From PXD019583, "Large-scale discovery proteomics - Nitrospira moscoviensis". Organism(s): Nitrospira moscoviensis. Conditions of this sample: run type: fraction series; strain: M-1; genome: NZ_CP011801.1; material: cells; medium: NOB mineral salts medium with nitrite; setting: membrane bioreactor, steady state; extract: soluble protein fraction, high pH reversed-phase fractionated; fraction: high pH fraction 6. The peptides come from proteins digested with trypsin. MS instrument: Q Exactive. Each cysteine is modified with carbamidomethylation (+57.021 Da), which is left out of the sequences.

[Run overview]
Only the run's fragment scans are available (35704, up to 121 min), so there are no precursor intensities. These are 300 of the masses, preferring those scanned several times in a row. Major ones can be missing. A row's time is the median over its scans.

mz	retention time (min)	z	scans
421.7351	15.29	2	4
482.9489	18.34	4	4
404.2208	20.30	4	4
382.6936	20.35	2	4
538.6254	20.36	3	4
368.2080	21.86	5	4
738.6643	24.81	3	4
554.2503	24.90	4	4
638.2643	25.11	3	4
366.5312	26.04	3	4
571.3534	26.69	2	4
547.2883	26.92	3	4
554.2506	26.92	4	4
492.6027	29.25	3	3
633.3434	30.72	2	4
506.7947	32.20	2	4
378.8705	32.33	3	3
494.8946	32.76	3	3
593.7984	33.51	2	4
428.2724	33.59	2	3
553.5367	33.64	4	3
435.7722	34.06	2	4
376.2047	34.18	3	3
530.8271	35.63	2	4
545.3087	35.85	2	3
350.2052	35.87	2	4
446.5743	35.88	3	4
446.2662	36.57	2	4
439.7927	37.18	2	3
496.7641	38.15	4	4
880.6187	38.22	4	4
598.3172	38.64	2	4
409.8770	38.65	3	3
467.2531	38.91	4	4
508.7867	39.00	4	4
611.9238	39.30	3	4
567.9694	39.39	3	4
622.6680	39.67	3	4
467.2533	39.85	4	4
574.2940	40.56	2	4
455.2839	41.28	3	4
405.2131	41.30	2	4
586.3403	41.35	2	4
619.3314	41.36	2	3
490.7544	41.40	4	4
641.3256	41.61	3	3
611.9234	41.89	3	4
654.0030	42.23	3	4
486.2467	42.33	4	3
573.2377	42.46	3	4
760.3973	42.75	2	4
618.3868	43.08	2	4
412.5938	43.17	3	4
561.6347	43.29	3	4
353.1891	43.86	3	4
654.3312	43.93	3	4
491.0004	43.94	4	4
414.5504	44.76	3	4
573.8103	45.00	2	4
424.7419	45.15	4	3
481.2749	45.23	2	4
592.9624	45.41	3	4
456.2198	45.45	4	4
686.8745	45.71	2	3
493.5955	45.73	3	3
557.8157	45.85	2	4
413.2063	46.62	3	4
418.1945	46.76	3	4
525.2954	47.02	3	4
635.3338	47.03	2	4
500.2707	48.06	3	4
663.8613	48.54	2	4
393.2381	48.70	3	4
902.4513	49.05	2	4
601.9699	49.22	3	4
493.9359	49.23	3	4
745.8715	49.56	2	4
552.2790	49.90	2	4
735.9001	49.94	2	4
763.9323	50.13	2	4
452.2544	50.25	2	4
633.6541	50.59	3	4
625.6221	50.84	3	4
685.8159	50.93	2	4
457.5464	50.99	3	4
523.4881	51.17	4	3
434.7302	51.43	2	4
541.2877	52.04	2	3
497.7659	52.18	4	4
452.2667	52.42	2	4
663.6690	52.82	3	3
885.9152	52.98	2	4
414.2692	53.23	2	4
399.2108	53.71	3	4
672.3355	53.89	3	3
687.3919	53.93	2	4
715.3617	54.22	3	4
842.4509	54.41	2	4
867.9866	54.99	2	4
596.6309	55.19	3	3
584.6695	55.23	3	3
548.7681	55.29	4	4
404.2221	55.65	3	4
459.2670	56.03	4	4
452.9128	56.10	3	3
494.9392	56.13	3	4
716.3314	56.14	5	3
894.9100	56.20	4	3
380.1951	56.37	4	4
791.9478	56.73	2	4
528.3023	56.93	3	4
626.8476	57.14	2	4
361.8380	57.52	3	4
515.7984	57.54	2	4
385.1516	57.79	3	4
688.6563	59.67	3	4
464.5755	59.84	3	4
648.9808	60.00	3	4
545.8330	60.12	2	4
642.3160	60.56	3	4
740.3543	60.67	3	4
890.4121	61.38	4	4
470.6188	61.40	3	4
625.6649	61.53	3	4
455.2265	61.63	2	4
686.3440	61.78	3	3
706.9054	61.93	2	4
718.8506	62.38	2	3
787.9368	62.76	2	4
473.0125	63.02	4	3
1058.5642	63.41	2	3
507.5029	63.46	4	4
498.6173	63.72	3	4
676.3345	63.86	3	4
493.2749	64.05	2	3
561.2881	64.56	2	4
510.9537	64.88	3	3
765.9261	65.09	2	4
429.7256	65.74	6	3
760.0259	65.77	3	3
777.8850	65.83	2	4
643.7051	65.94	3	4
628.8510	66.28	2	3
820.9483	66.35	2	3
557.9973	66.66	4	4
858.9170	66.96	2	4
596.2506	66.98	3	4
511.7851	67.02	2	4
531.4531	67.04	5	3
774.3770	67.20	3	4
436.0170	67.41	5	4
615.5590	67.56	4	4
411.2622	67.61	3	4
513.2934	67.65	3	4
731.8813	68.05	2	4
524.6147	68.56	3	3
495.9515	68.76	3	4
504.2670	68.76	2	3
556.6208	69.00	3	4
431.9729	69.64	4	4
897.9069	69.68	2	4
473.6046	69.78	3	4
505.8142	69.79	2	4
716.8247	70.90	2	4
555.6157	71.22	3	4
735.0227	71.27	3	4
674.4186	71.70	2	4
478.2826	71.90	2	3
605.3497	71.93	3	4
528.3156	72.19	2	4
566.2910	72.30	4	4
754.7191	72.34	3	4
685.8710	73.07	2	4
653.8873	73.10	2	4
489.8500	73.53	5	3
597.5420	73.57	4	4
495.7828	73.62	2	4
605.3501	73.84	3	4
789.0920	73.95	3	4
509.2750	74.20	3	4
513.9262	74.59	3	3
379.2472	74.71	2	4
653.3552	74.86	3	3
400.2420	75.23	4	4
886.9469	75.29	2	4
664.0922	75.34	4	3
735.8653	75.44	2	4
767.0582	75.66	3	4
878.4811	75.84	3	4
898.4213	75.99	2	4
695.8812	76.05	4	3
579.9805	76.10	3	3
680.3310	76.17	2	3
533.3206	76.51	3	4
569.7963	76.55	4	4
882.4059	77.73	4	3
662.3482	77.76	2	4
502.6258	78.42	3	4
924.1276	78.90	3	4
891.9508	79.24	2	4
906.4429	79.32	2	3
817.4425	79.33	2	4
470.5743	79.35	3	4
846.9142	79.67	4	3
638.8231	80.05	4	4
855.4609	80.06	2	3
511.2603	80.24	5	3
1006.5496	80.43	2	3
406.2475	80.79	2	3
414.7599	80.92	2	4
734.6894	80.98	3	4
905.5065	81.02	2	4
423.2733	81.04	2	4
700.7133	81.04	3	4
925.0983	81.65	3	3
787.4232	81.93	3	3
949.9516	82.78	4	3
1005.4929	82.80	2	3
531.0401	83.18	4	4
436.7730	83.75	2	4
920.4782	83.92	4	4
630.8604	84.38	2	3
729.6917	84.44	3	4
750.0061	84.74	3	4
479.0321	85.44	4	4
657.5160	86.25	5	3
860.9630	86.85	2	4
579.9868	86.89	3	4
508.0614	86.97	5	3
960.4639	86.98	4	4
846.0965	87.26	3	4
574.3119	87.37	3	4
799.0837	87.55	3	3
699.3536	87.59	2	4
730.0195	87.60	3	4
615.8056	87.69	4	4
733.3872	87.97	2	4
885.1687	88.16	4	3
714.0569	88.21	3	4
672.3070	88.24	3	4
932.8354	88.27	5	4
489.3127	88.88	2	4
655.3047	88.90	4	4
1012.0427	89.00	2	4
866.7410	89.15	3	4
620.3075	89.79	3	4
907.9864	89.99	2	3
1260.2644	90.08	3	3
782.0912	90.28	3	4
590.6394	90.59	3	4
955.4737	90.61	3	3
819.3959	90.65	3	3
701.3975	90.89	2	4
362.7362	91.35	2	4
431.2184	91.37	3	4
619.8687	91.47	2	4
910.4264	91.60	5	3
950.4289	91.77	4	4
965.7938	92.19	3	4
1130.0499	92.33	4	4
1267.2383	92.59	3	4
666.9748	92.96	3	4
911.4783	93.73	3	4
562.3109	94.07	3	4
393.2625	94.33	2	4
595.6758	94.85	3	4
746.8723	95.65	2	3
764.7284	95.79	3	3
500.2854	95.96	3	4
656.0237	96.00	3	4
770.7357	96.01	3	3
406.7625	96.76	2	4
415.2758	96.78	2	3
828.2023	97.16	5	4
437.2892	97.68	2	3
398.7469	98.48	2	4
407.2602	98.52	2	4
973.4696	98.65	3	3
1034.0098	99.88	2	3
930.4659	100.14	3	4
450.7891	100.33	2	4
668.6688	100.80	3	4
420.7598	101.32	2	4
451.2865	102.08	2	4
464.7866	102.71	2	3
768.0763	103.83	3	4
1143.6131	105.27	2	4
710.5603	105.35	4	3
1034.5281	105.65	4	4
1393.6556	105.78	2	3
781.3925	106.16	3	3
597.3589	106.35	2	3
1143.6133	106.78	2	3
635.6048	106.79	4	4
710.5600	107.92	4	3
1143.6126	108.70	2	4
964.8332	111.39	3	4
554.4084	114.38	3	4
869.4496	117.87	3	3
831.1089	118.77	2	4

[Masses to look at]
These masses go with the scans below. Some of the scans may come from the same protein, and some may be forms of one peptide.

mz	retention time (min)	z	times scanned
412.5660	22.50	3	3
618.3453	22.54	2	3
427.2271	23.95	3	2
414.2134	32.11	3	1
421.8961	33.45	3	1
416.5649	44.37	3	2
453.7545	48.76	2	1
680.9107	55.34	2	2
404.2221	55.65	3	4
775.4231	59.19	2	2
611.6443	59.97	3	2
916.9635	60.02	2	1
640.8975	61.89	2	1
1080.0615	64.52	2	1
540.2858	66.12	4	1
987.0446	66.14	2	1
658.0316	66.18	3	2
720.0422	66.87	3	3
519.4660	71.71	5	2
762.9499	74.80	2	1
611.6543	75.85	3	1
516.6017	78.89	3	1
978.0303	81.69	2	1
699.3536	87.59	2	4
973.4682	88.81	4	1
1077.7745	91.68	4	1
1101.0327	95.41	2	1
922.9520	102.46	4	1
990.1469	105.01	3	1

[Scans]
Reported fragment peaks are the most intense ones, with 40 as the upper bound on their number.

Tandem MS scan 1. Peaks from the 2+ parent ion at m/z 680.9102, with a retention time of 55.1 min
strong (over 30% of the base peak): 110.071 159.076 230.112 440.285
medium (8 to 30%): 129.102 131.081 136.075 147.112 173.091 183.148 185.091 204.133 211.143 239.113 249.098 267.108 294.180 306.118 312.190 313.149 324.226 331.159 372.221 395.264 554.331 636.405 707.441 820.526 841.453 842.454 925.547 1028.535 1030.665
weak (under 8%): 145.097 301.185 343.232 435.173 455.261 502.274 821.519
Ions assigned: [(147.11, "y1"), (343.23, "y3"), (440.29, "y4"), (636.41, "y6"), (707.44, "y7"), (820.53, "y8"), (1030.67, "y10"), (159.08, "b2"), (230.11, "b3"), (331.16, "b4"), (129.10, "y1-H2O"), (313.15, "b4-H2O"), (131.08, "a2"), (145.10, "internal AT-CO"), (173.09, "internal AT"), (183.15, "internal PL-CO"), (211.14, "internal PL"), (294.18, "internal PVP"), (312.19, "internal TPL"), (324.23, "internal PLL"), (395.26, "internal PLLA")]
Possible identities:
#1 SAATPLLAPVPPVK | 0.99
Protein: TonB protein (NITMOv2_3698, A0A0K2GGK2)

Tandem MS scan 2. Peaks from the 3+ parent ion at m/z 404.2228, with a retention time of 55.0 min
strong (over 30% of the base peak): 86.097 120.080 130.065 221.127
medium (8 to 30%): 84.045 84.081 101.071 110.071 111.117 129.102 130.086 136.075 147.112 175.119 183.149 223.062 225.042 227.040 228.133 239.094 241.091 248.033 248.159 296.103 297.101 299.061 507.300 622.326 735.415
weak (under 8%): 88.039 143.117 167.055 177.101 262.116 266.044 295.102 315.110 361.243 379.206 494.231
Ions assigned: -
Possible identities: unassigned

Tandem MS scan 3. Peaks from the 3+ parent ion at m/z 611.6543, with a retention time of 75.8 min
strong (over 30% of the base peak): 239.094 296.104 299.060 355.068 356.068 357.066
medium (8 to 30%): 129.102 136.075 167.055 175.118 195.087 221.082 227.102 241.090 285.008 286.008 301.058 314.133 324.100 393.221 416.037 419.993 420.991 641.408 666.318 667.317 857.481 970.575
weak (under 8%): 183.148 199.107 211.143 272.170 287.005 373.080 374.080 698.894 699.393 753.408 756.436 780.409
Ions assigned: [(175.12, "y1"), (272.17, "y2"), (641.41, "y6"), (756.44, "y7"), (857.48, "y8"), (970.58, "y9"), (698.89, "y13(2+)"), (324.10, "b2"), (296.10, "a2"), (314.13, "internal PES"), (136.08, "imm(Y)"), (699.39, "y13(2+) iso1")]
Possible identities:
#1 CYIPESLLTDAGLKPR | 0.99
Protein: Farnesyl-diphosphate farnesyltransferase (NITMOv2_1134, A0A0K2G9E9)

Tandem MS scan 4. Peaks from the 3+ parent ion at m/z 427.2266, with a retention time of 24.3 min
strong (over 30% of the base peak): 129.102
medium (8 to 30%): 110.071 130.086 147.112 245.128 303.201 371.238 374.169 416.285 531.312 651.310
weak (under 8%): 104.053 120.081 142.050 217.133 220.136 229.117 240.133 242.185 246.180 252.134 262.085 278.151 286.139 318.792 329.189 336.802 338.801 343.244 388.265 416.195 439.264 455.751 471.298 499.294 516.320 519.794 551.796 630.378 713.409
Ions assigned: [(147.11, "y1"), (246.18, "y2"), (303.20, "y3"), (416.29, "y4"), (531.31, "y5"), (630.38, "y6"), (242.19, "b2"), (252.13, "b5(2+)"), (129.10, "y1-H2O"), (130.09, "y1-NH3"), (439.26, "b5-CH4SO"), (262.09, "internal GGM[+15.9949]"), (286.14, "internal DIG"), (104.05, "imm(M)")]
Possible identities:
#1 IKGGM[+15.9949]M[+15.9949]VDIGVK | 0.99
Protein: Small ribosomal subunit protein bS1 (rpsA, A0A0K2G782)

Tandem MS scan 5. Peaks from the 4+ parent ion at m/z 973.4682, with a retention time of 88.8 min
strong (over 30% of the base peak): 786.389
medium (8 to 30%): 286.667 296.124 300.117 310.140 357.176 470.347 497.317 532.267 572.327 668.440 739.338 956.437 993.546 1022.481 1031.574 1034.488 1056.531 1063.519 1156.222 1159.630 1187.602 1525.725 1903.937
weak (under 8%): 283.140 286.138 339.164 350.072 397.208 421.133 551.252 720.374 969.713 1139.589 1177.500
Ions assigned: -
Possible identities: no confident match

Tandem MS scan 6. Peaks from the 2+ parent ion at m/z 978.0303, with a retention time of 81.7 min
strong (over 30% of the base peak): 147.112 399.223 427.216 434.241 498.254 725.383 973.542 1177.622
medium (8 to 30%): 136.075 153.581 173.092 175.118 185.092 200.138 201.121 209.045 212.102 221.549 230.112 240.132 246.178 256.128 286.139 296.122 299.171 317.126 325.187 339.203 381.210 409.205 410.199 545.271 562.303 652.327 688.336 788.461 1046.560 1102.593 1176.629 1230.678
Ions assigned: [(147.11, "y1"), (246.18, "y2"), (434.24, "y4"), (562.30, "y5"), (788.46, "y7"), (973.54, "y9"), (1102.59, "y10"), (1230.68, "y11"), (427.22, "b4"), (498.25, "b5"), (725.38, "b7"), (545.27, "y5-NH3"), (296.12, "b3-H2O"), (409.21, "b4-H2O"), (410.20, "b4-NH3"), (185.09, "a2"), (286.14, "a3"), (399.22, "a4"), (299.17, "internal LAN"), (317.13, "internal QGM")]
Possible identities:
#1 [-17.0265]-QTTLANLKEGQLIQGMVK | 0.99
Protein: Small ribosomal subunit protein bS1 (rpsA, A0A0K2G782)

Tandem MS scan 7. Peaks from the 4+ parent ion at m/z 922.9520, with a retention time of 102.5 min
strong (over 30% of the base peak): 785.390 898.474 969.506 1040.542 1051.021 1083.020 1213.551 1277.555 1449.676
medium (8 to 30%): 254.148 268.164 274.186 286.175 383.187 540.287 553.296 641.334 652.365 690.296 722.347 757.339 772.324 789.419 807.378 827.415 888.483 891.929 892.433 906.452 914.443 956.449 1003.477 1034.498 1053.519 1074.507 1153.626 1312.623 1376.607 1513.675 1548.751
Ions assigned: [(274.19, "y2"), (540.29, "y4"), (641.33, "y5"), (827.42, "y6"), (914.44, "y7"), (1277.56, "y10"), (1376.61, "y11"), (1513.68, "y12"), (757.34, "y12(2+)"), (891.93, "y15(2+)"), (956.45, "y16(2+)"), (1034.50, "y18(2+)"), (1083.02, "y19(2+)"), (722.35, "y19(3+)"), (286.18, "b3"), (906.45, "b9"), (1053.52, "b10"), (1213.55, "y10-CH4SO"), (1312.62, "y11-CH4SO"), (1449.68, "y12-CH4SO"), (1548.75, "y13-CH4SO"), (1051.02, "y19-CH4SO(2+)"), (1074.51, "y19-NH3(2+)"), (268.16, "b3-H2O"), (254.15, "internal PGV"), (383.19, "internal EPGV"), (553.30, "internal PGVEGL"), (892.43, "y15(2+) iso1")]
Possible identities:
#1 VVSLTDYGAFVELEPGVEGLVHVSEM[+15.9949]SWTHEVR as its M+1 isotope | 0.90
Protein: Small ribosomal subunit protein bS1 (rpsA, A0A0K2G782)

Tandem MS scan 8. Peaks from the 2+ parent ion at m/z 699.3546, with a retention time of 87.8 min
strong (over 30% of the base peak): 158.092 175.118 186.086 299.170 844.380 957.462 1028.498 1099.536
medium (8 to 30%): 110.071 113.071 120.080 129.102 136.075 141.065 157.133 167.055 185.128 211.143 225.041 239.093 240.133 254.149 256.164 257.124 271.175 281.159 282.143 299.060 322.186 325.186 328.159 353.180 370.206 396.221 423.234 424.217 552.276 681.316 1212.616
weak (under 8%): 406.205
Ions assigned: [(175.12, "y1"), (322.19, "y2"), (423.23, "y3"), (552.28, "y4"), (681.32, "y5"), (844.38, "y6"), (957.46, "y7"), (1028.50, "y8"), (1099.54, "y9"), (1212.62, "y10"), (186.09, "b2"), (299.17, "b3"), (370.21, "b4"), (406.21, "y3-NH3"), (281.16, "b3-H2O"), (282.14, "b3-NH3"), (353.18, "b4-NH3"), (424.22, "b5-NH3"), (158.09, "a2"), (271.18, "a3"), (157.13, "internal AL-CO"), (185.13, "internal AL"), (256.16, "internal ALA"), (120.08, "imm(F)"), (136.08, "imm(Y)")]
Possible identities:
#1 NALAALYEETFR | 0.99
Protein: Small ribosomal subunit protein bS1 (rpsA, A0A0K2G782)

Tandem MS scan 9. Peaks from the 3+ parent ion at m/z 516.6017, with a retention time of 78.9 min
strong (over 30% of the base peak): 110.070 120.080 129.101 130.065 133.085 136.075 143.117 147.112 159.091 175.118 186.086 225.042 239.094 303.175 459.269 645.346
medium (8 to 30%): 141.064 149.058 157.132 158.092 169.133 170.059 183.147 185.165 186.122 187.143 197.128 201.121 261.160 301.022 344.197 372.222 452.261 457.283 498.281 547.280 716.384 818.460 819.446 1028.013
Ions assigned: [(175.12, "y1"), (459.27, "y4"), (645.35, "y5"), (716.38, "y6"), (186.09, "b2"), (547.28, "b5"), (158.09, "a2"), (120.08, "imm(F)"), (159.09, "imm(W)")]
Possible identities:
#1 GQFITDAVAWGQVR | 0.90
Protein: Farnesyl-diphosphate farnesyltransferase (NITMOv2_1134, A0A0K2G9E9)

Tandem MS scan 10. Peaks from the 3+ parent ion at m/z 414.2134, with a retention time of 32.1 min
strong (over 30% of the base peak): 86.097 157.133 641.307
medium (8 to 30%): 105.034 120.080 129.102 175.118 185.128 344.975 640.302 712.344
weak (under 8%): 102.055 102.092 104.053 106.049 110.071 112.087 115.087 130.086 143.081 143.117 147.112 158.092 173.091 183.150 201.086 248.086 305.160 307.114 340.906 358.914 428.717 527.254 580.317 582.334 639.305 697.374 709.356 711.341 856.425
Ions assigned: [(175.12, "y1"), (580.32, "y4"), (709.36, "y5"), (856.43, "y6"), (428.72, "y6(2+)"), (185.13, "b2"), (158.09, "y1-NH3"), (157.13, "a2"), (115.09, "internal AA-CO"), (143.08, "internal AA"), (173.09, "internal AE-CO"), (201.09, "internal AE"), (86.10, "imm(L/I)"), (102.06, "imm(E)"), (112.09, "imm(R-NH3)"), (120.08, "imm(F)")]
Possible identities:
#1 LAAEFENYKR | 0.99
Protein: Protein GrpE (grpE, A0A0K2GD65)

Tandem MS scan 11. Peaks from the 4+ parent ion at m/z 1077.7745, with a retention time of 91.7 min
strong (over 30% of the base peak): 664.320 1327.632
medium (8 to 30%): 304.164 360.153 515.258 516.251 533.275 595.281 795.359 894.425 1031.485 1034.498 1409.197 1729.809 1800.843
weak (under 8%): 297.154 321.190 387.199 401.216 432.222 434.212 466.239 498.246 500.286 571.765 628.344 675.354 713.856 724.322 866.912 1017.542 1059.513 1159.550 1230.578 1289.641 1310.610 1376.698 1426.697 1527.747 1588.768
Ions assigned: [(466.24, "y3"), (595.28, "y4"), (724.32, "y5"), (795.36, "y6"), (894.43, "y7"), (1031.49, "y8"), (516.25, "y8(2+)"), (1159.55, "y9"), (1230.58, "y10"), (1327.63, "y11"), (664.32, "y11(2+)"), (1426.70, "y12"), (713.86, "y12(2+)"), (1527.75, "y13"), (1729.81, "y15"), (1800.84, "y16"), (1289.64, "y23(2+)"), (1409.20, "y26(2+)"), (1059.51, "y29(3+)"), (304.16, "b3"), (432.22, "b4"), (533.28, "b5"), (1588.77, "b15"), (571.77, "y9-NH3(2+)"), (1310.61, "y11-NH3"), (515.26, "b5-H2O"), (628.34, "b6-H2O"), (297.15, "internal PAQ"), (360.15, "internal PFD"), (434.21, "internal PAQH")]
Possible identities:
#1 FGVQTIDSVGQPFDPAAHQAVTQIASDTVPAQHVAEEYQR | 0.99
Protein: Protein GrpE (grpE, A0A0K2GD65)

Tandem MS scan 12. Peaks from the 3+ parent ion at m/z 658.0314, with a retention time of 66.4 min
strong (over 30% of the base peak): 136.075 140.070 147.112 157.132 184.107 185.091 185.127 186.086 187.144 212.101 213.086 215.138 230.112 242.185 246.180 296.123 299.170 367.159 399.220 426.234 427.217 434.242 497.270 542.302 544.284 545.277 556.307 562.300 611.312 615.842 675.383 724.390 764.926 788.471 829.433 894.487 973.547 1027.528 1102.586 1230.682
Against scan 6, this peptide measures about 17.03 Da heavier. Shared peaks include scan 6's y1, y2, y4, y5, y7, y9, y10 and y11.
Ions assigned: [(147.11, "y1"), (246.18, "y2"), (434.24, "y4"), (562.30, "y5"), (675.38, "y6"), (788.47, "y7"), (973.55, "y9"), (1102.59, "y10"), (1230.68, "y11"), (615.84, "y11(2+)"), (764.93, "y14(2+)"), (230.11, "b2"), (545.28, "y5-NH3"), (212.10, "b2-H2O"), (213.09, "b2-NH3"), (426.23, "b4-H2O"), (427.22, "b4-NH3"), (497.27, "b5-H2O"), (611.31, "b6-H2O"), (724.39, "b7-H2O"), (157.13, "internal LA-CO"), (185.13, "internal LA"), (186.09, "internal AN"), (187.14, "internal TL-CO"), (215.14, "internal TL"), (242.19, "internal LK"), (299.17, "internal LAN")]
Possible identities:
#1 QTTLANLKEGQLIQGMVK | 0.99
Protein: Small ribosomal subunit protein bS1 (rpsA, A0A0K2G782)

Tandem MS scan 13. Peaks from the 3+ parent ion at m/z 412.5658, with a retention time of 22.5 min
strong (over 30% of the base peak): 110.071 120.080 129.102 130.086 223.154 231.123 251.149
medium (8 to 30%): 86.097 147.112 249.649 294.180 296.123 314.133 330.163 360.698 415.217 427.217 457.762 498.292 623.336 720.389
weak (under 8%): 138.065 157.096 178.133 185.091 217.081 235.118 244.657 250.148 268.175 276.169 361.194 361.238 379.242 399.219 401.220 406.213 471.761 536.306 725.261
Ions assigned: [(147.11, "y1"), (294.18, "y2"), (536.31, "y4"), (623.34, "y5"), (720.39, "y6"), (360.70, "y6(2+)"), (251.15, "b2"), (379.24, "b3"), (415.22, "b7(2+)"), (471.76, "b8(2+)"), (129.10, "y1-H2O"), (130.09, "y1-NH3"), (276.17, "y2-H2O"), (498.29, "b4-H2O"), (249.65, "b4-H2O(2+)"), (406.21, "b7-H2O(2+)"), (223.15, "a2"), (157.10, "internal PS-CO"), (185.09, "internal PS"), (217.08, "internal SE"), (235.12, "internal HP"), (296.12, "internal PSE-H2O"), (314.13, "internal PSE"), (330.16, "internal SEL"), (427.22, "internal PSEL"), (86.10, "imm(L/I)"), (110.07, "imm(H)"), (120.08, "imm(F)")]
Possible identities:
#1 HIKHPSELFK | 0.99
Protein: Small ribosomal subunit protein bS1 (rpsA, A0A0K2G782)

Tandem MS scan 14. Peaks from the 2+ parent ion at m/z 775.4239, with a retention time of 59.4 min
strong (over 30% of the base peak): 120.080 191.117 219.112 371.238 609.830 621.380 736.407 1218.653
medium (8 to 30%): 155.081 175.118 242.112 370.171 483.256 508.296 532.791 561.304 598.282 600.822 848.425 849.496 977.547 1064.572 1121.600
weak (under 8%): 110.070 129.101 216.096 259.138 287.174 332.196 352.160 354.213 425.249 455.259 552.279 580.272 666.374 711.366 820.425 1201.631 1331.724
Ions assigned: [(175.12, "y1"), (371.24, "y3"), (508.30, "y4"), (621.38, "y5"), (736.41, "y6"), (849.50, "y7"), (425.25, "y7(2+)"), (977.55, "y8"), (1064.57, "y9"), (532.79, "y9(2+)"), (1121.60, "y10"), (561.30, "y10(2+)"), (1218.65, "y11"), (609.83, "y11(2+)"), (1331.72, "y12"), (666.37, "y12(2+)"), (219.11, "b2"), (332.20, "b3"), (354.21, "y3-NH3"), (1201.63, "y11-NH3"), (600.82, "y11-H2O(2+)"), (191.12, "a2"), (155.08, "internal PG"), (216.10, "internal SQ"), (242.11, "internal PGS"), (370.17, "internal PGSQ"), (483.26, "internal PGSQI"), (598.28, "internal PGSQID"), (110.07, "imm(H)"), (120.08, "imm(F)")]
Possible identities:
#1 AFLPGSQIDLHPVR | 0.99
Protein: Small ribosomal subunit protein bS1 (rpsA, A0A0K2G782)

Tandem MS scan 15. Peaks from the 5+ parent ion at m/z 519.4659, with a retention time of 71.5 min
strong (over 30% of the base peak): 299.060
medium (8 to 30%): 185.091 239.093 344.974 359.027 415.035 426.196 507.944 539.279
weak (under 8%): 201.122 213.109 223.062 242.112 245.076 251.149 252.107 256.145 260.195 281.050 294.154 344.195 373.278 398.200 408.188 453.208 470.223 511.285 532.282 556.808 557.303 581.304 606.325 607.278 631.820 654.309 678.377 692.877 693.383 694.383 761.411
Ions assigned: [(453.21, "y3"), (581.30, "y4"), (694.38, "y5"), (761.41, "y13(2+)"), (507.94, "y13(3+)"), (294.15, "b3"), (607.28, "b6")]
Possible identities:
#1 VGHPSEMFSVGDKVEVTVLKYDR as its M+1 isotope | 0.90
Protein: Small ribosomal subunit protein bS1 (rpsA, A0A0K2G782)

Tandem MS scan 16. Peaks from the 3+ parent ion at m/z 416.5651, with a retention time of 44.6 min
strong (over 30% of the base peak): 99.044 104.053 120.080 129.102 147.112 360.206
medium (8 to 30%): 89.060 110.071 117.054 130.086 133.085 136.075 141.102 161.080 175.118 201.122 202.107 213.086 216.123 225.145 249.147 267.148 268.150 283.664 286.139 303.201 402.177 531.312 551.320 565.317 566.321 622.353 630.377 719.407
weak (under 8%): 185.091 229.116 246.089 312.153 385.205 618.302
Against scan 4, the neutral mass is about 31.98 Da lighter. The peaks in common include scan 4's y1, y3, y5 and y6.
Ions assigned: [(147.11, "y1"), (303.20, "y3"), (531.31, "y5"), (630.38, "y6"), (618.30, "b6"), (129.10, "y1-H2O"), (130.09, "y1-NH3"), (141.10, "b3-H2O(2+)"), (104.05, "imm(M)")]
Possible identities:
#1 IKGGMMVDIGVK | 0.90
Protein: Small ribosomal subunit protein bS1 (rpsA, A0A0K2G782)

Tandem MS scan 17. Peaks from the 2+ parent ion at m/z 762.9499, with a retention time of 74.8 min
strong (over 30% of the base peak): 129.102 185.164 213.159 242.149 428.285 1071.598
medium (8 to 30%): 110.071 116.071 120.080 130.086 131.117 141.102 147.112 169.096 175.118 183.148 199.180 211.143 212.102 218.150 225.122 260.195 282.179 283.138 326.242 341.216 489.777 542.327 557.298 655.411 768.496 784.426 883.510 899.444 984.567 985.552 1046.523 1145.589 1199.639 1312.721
Ions assigned: [(147.11, "y1"), (260.20, "y2"), (428.29, "y4"), (542.33, "y5"), (655.41, "y6"), (768.50, "y7"), (984.57, "y9"), (1071.60, "y10"), (213.16, "b2"), (326.24, "b3"), (129.10, "y1-H2O"), (130.09, "y1-NH3"), (185.16, "a2"), (141.10, "internal PA-CO"), (169.10, "internal PA"), (212.10, "internal NP"), (242.15, "internal LQ"), (282.18, "internal PAL"), (283.14, "internal NPA"), (341.22, "internal VLQ")]
Possible identities:
#1 LVLQSTDLLNPALK | 0.99
Protein: Farnesyl-diphosphate farnesyltransferase (NITMOv2_1134, A0A0K2G9E9)

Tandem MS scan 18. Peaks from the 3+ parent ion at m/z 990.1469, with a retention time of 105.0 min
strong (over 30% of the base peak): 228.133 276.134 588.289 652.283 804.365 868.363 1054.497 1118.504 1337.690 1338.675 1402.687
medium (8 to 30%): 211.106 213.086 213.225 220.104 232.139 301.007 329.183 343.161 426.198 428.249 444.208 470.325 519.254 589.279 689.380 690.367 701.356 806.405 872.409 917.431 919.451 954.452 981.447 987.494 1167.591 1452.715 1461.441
Ions assigned: [(232.14, "y2"), (652.28, "y5"), (868.36, "y7"), (981.45, "y8"), (1118.50, "y9"), (701.36, "y12(2+)"), (228.13, "b2"), (329.18, "b3"), (444.21, "b4"), (588.29, "y5-CH4SO"), (804.37, "y7-CH4SO"), (1167.59, "y10-CH4SO"), (1337.69, "y12-CH4SO"), (1452.72, "y13-CH4SO"), (806.41, "y14-H2O(2+)"), (211.11, "b2-NH3"), (426.20, "b4-H2O"), (276.13, "internal GAF"), (343.16, "internal DLGG")]
Possible identities:
#1 NITDYGAFIDLGGIDGLLHITDM[+15.9949]SWGR as its M+2 isotope | 0.65
#2 NITDYGAFIDLGGIDGLLHITDMSW[+15.9949]GR as its M+2 isotope | 0.25
These differ only in where the modification sits.
Protein: Small ribosomal subunit protein bS1 (rpsA, A0A0K2G782)

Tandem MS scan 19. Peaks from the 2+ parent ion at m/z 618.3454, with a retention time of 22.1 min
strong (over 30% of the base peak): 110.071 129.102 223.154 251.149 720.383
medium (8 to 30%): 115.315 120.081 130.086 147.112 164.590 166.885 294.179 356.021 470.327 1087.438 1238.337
The same neutral mass as scan 13, in a different charge state and at about the same time. The peaks in common include scan 13's b2, y1, y2 and y6.
Ions assigned: [(147.11, "y1"), (294.18, "y2"), (720.38, "y6"), (251.15, "b2"), (129.10, "y1-H2O"), (130.09, "y1-NH3"), (223.15, "a2"), (110.07, "imm(H)"), (120.08, "imm(F)")]
Possible identities:
#1 HIKHPSELFK | 0.90
Protein: Small ribosomal subunit protein bS1 (rpsA, A0A0K2G782)

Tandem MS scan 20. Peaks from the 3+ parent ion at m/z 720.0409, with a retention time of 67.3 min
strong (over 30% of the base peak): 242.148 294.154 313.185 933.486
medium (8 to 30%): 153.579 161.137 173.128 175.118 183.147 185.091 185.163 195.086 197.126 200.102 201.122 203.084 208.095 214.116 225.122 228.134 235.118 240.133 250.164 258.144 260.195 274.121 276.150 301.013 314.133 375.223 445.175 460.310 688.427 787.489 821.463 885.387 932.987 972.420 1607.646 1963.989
Ions assigned: [(260.20, "y2"), (460.31, "y4"), (688.43, "y6"), (787.49, "y7"), (932.99, "y17(2+)"), (294.15, "b3"), (885.39, "b8"), (972.42, "b9"), (314.13, "internal PSE"), (445.18, "internal PSEM")]
Possible identities:
#1 VGHPSEMFSVGDKVEVTVLK | 0.90
Protein: Small ribosomal subunit protein bS1 (rpsA, A0A0K2G782)

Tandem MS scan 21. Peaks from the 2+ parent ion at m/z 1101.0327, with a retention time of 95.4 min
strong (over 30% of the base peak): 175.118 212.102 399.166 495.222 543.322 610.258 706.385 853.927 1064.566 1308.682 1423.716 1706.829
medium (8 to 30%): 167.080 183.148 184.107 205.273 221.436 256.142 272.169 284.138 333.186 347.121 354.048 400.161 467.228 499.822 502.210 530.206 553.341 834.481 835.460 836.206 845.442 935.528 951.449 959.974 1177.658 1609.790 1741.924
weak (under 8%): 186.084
Ions assigned: [(175.12, "y1"), (333.19, "y3"), (543.32, "y5"), (706.39, "y6"), (834.48, "y7"), (935.53, "y8"), (1064.57, "y9"), (1177.66, "y10"), (1308.68, "y11"), (1423.72, "y12"), (1609.79, "y13"), (1706.83, "y14"), (853.93, "y14(2+)"), (495.22, "b5"), (184.11, "internal PN-CO"), (212.10, "internal PN"), (256.14, "internal PW-CO"), (284.14, "internal PW"), (399.17, "internal PWD"), (530.21, "internal PWDM"), (610.26, "internal PNPWD")]
Possible identities:
#1 [-17.0265]-QTAPNPWDMIETKYPIGTR | 0.99
Protein: Small ribosomal subunit protein bS1 (rpsA, A0A0K2G782)

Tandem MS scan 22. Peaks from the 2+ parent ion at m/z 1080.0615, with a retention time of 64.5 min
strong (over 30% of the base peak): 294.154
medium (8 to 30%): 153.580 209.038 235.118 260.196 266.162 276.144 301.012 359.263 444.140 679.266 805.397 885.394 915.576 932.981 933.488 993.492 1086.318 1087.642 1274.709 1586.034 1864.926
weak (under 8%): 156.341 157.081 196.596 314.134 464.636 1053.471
Ions assigned: [(260.20, "y2"), (359.26, "y3"), (915.58, "y8"), (1087.64, "y10"), (1864.93, "y17"), (932.98, "y17(2+)"), (294.15, "b3"), (885.39, "b8"), (276.14, "b3-H2O"), (1053.47, "b10-H2O"), (266.16, "a3"), (235.12, "internal HP"), (314.13, "internal PSE"), (933.49, "y17(2+) iso1")]
Possible identities:
#1 VGHPSEMFSVGDKVEVTVLK as its M+1 isotope | 0.90
Protein: Small ribosomal subunit protein bS1 (rpsA, A0A0K2G782)

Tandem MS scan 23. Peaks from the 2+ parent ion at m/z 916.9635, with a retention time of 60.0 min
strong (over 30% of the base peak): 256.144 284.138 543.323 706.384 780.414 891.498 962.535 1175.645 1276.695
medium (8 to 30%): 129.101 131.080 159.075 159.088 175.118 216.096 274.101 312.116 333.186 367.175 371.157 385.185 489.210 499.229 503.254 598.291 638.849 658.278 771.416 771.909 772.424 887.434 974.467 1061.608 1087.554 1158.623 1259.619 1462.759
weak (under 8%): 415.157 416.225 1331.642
Ions assigned: [(175.12, "y1"), (333.19, "y3"), (543.32, "y5"), (706.38, "y6"), (891.50, "y8"), (962.54, "y9"), (1061.61, "y10"), (1175.65, "y11"), (1276.70, "y12"), (638.85, "y12(2+)"), (1462.76, "y13"), (780.41, "y14(2+)"), (159.08, "b2"), (274.10, "b3"), (371.16, "b4"), (658.28, "b6"), (1158.62, "y11-NH3"), (771.42, "y14-H2O(2+)"), (771.91, "y14-NH3(2+)"), (131.08, "a2"), (216.10, "internal TN"), (256.14, "internal PW-CO"), (284.14, "internal PW"), (367.18, "internal PWT-H2O"), (385.19, "internal PWT"), (499.23, "internal PWTN"), (598.29, "internal PWTNV"), (159.09, "imm(W)")]
Possible identities:
#1 SADPWTNVAGKYPIGTR | 0.99
Protein: Small ribosomal subunit protein bS1 (rpsA, A0A0K2G782)
Further peaks fit a co-eluting peptide: LTTNAAGDLSPTWSPSGR (2+, m/z 915.95): y4 416.23, y5 503.25, y8 887.43, y9 974.47

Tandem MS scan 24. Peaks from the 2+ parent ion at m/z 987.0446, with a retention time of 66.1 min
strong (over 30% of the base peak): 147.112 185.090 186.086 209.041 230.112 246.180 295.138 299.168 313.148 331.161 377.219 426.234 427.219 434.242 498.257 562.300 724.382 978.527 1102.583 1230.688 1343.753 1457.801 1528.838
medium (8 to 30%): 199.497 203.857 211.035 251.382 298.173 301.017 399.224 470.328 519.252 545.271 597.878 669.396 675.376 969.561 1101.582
Ions assigned: [(147.11, "y1"), (246.18, "y2"), (377.22, "y3"), (434.24, "y4"), (562.30, "y5"), (675.38, "y6"), (1102.58, "y10"), (1230.69, "y11"), (1343.75, "y12"), (1457.80, "y13"), (1528.84, "y14"), (230.11, "b2"), (331.16, "b3"), (545.27, "y5-NH3"), (313.15, "b3-H2O"), (426.23, "b4-H2O"), (427.22, "b4-NH3"), (498.26, "b5-NH3"), (186.09, "internal AN"), (299.17, "internal LAN")]
Possible identities:
#1 QTTLANLKEGQLIQGMVK as its M+1 isotope | 0.99
Protein: Small ribosomal subunit protein bS1 (rpsA, A0A0K2G782)

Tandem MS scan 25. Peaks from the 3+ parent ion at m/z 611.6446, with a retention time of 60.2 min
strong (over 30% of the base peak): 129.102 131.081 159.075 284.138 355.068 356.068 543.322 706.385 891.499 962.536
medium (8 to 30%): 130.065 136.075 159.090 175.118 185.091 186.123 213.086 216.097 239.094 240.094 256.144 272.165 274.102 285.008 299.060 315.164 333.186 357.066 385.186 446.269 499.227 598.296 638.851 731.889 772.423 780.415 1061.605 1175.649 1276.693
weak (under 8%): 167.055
Same neutral mass as scan 23, at another charge and at about the same time. Recurring here: scan 23's y6, y8, y9, y10, y11, y12, y12(2+) and y14(2+).
Ions assigned: [(175.12, "y1"), (333.19, "y3"), (446.27, "y4"), (543.32, "y5"), (272.17, "y5(2+)"), (706.39, "y6"), (891.50, "y8"), (962.54, "y9"), (1061.61, "y10"), (1175.65, "y11"), (1276.69, "y12"), (638.85, "y12(2+)"), (731.89, "y13(2+)"), (780.42, "y14(2+)"), (159.08, "b2"), (274.10, "b3"), (131.08, "a2"), (185.09, "internal DP-CO"), (186.12, "internal GK"), (213.09, "internal DP"), (216.10, "internal TN"), (256.14, "internal PW-CO"), (284.14, "internal PW"), (315.16, "internal TNV"), (385.19, "internal PWT"), (499.23, "internal PWTN"), (598.30, "internal PWTNV"), (136.08, "imm(Y)"), (159.09, "imm(W)")]
Possible identities:
#1 SADPWTNVAGKYPIGTR | 0.99
Protein: Small ribosomal subunit protein bS1 (rpsA, A0A0K2G782)

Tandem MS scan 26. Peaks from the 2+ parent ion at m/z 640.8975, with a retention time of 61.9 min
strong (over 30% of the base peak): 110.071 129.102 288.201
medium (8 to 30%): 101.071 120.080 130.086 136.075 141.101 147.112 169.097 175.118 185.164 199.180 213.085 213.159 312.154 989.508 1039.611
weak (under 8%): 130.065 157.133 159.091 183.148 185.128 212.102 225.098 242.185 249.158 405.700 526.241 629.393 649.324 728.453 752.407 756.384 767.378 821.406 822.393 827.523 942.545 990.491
Ions assigned: [(175.12, "y1"), (288.20, "y2"), (629.39, "y5"), (728.45, "y6"), (827.52, "y7"), (942.55, "y8"), (1039.61, "y9"), (242.19, "b2"), (312.15, "internal PDV")]
Possible identities:
#1 LKPDVVLLDIR | 0.99
Protein: Transcriptional regulatory protein DevR (DosR) (devR, A0A0K2G7M3)

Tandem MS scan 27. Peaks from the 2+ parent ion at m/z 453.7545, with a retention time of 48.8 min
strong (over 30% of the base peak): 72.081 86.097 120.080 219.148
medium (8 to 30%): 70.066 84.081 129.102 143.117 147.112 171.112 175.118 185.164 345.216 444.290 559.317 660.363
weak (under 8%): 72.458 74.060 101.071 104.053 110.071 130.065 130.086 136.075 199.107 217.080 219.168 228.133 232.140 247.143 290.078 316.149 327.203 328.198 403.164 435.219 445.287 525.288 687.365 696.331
Ions assigned: [(175.12, "y1"), (232.14, "y2"), (444.29, "y4"), (559.32, "y5"), (660.36, "y6"), (247.14, "b2"), (328.20, "y3-NH3"), (219.15, "a2"), (143.12, "internal LG-CO"), (171.11, "internal LG"), (217.08, "internal TD"), (316.15, "internal VTD"), (72.08, "imm(V)"), (74.06, "imm(T)"), (86.10, "imm(L/I)"), (120.08, "imm(F)")]
Possible identities:
#1 FVTDVLGR | 0.99
Protein: DUF1722 domain-containing protein (NITMOv2_0145, A0A0K2G6M9)

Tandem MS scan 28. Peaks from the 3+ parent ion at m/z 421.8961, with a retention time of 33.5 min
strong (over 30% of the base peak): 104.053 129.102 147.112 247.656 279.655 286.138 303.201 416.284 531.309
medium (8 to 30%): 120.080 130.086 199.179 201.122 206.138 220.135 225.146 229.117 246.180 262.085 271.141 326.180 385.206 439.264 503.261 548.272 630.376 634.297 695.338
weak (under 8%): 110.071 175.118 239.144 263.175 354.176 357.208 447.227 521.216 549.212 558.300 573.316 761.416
Against scan 4, the neutral mass is about 15.99 Da lighter. Shared peaks include scan 4's y1, y2, y3, y4, y5 and y6.
Ions assigned: [(147.11, "y1"), (246.18, "y2"), (303.20, "y3"), (416.28, "y4"), (531.31, "y5"), (630.38, "y6"), (761.42, "y7"), (503.26, "b5"), (634.30, "b6"), (129.10, "y1-H2O"), (130.09, "y1-NH3"), (439.26, "b5-CH4SO"), (262.09, "internal GGM[+15.9949]"), (286.14, "internal DIG"), (385.21, "internal VDIG"), (104.05, "imm(M)")]
Possible identities:
#1 IKGGM[+15.9949]MVDIGVK | 0.98
Protein: Small ribosomal subunit protein bS1 (rpsA, A0A0K2G782)

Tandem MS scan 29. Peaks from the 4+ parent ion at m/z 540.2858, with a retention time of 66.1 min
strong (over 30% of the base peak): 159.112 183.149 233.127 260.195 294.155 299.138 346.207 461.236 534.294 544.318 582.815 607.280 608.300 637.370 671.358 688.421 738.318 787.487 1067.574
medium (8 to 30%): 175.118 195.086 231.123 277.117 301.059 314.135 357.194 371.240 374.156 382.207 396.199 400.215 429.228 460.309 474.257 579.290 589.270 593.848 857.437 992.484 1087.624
Same neutral mass as scan 20, in a different charge state. The peaks in common include that scan's b3, y2, y4, y6 and y7.
Ions assigned: [(260.20, "y2"), (460.31, "y4"), (688.42, "y6"), (787.49, "y7"), (1087.62, "y10"), (544.32, "y10(2+)"), (593.85, "y11(2+)"), (637.37, "y12(2+)"), (294.16, "b3"), (607.28, "b6"), (738.32, "b7"), (589.27, "b6-H2O"), (314.14, "internal PSE"), (400.22, "internal VGDK")]
Possible identities:
#1 VGHPSEMFSVGDKVEVTVLK | 0.99
Protein: Small ribosomal subunit protein bS1 (rpsA, A0A0K2G782)

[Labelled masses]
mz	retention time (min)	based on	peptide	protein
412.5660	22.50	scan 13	HIKHPSELFK	rpsA
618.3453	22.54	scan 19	HIKHPSELFK	rpsA
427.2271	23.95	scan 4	IKGGM[+15.9949]M[+15.9949]VDIGVK	rpsA
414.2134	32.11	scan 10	LAAEFENYKR	grpE
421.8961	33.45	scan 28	IKGGM[+15.9949]MVDIGVK	rpsA
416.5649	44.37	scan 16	IKGGMMVDIGVK	rpsA
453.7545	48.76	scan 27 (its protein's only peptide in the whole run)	FVTDVLGR	DUF1722 domain-containing protein (A0A0K2G6M9) (rests on one peptide)
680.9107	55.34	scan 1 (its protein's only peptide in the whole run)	SAATPLLAPVPPVK	TonB protein (A0A0K2GGK2) (rests on one peptide)
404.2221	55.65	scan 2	unlabelled	-
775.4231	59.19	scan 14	AFLPGSQIDLHPVR	rpsA
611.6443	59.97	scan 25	SADPWTNVAGKYPIGTR	rpsA
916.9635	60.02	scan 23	SADPWTNVAGKYPIGTR	rpsA
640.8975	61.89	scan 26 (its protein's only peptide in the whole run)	LKPDVVLLDIR	devR (rests on one peptide)
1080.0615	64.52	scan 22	VGHPSEMFSVGDKVEVTVLK as its M+1 isotope	rpsA
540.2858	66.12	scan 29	VGHPSEMFSVGDKVEVTVLK	rpsA
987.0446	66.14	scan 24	QTTLANLKEGQLIQGMVK as its M+1 isotope	rpsA
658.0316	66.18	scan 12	QTTLANLKEGQLIQGMVK	rpsA
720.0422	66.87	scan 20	VGHPSEMFSVGDKVEVTVLK	rpsA
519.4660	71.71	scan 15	VGHPSEMFSVGDKVEVTVLKYDR as its M+1 isotope	rpsA
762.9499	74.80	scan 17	LVLQSTDLLNPALK	Farnesyl-diphosphate farnesyltransferase (A0A0K2G9E9)
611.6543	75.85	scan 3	CYIPESLLTDAGLKPR	Farnesyl-diphosphate farnesyltransferase (A0A0K2G9E9)
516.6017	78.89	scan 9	GQFITDAVAWGQVR	Farnesyl-diphosphate farnesyltransferase (A0A0K2G9E9)
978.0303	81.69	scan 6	[-17.0265]-QTTLANLKEGQLIQGMVK	rpsA
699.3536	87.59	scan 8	NALAALYEETFR	rpsA
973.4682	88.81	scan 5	unlabelled	-
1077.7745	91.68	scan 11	FGVQTIDSVGQPFDPAAHQAVTQIASDTVPAQHVAEEYQR	grpE
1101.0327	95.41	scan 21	[-17.0265]-QTAPNPWDMIETKYPIGTR	rpsA
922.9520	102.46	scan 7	VVSLTDYGAFVELEPGVEGLVHVSEM[+15.9949]SWTHEVR as its M+1 isotope	rpsA
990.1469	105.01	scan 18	NITDYGAFIDLGGIDGLLHITDM[+15.9949]SWGR as its M+2 isotope (site uncertain)	rpsA

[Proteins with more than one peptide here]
- Scans 3, 9 and 17: 3 peptides of Farnesyl-diphosphate farnesyltransferase (NITMOv2_1134, A0A0K2G9E9). These scans cover residues 76-89, 227-242 and 302-315 of its 352 residues.
- Scans 4, 6, 7, 8, 12, 13, 14, 15, 16, 18, 19, 20, 21, 22, 23, 24, 25, 28 and 29: 11 peptides of Small ribosomal subunit protein bS1 (rpsA, A0A0K2G782). These scans cover residues 15-26, 125-150, 191-258, 271-287, 292-324, 356-374 and 409-418 of its 569 residues.
- Scans 10 and 11: 2 peptides of Protein GrpE (grpE, A0A0K2GD65). These scans cover residues 64-73 and 135-174 of its 204 residues.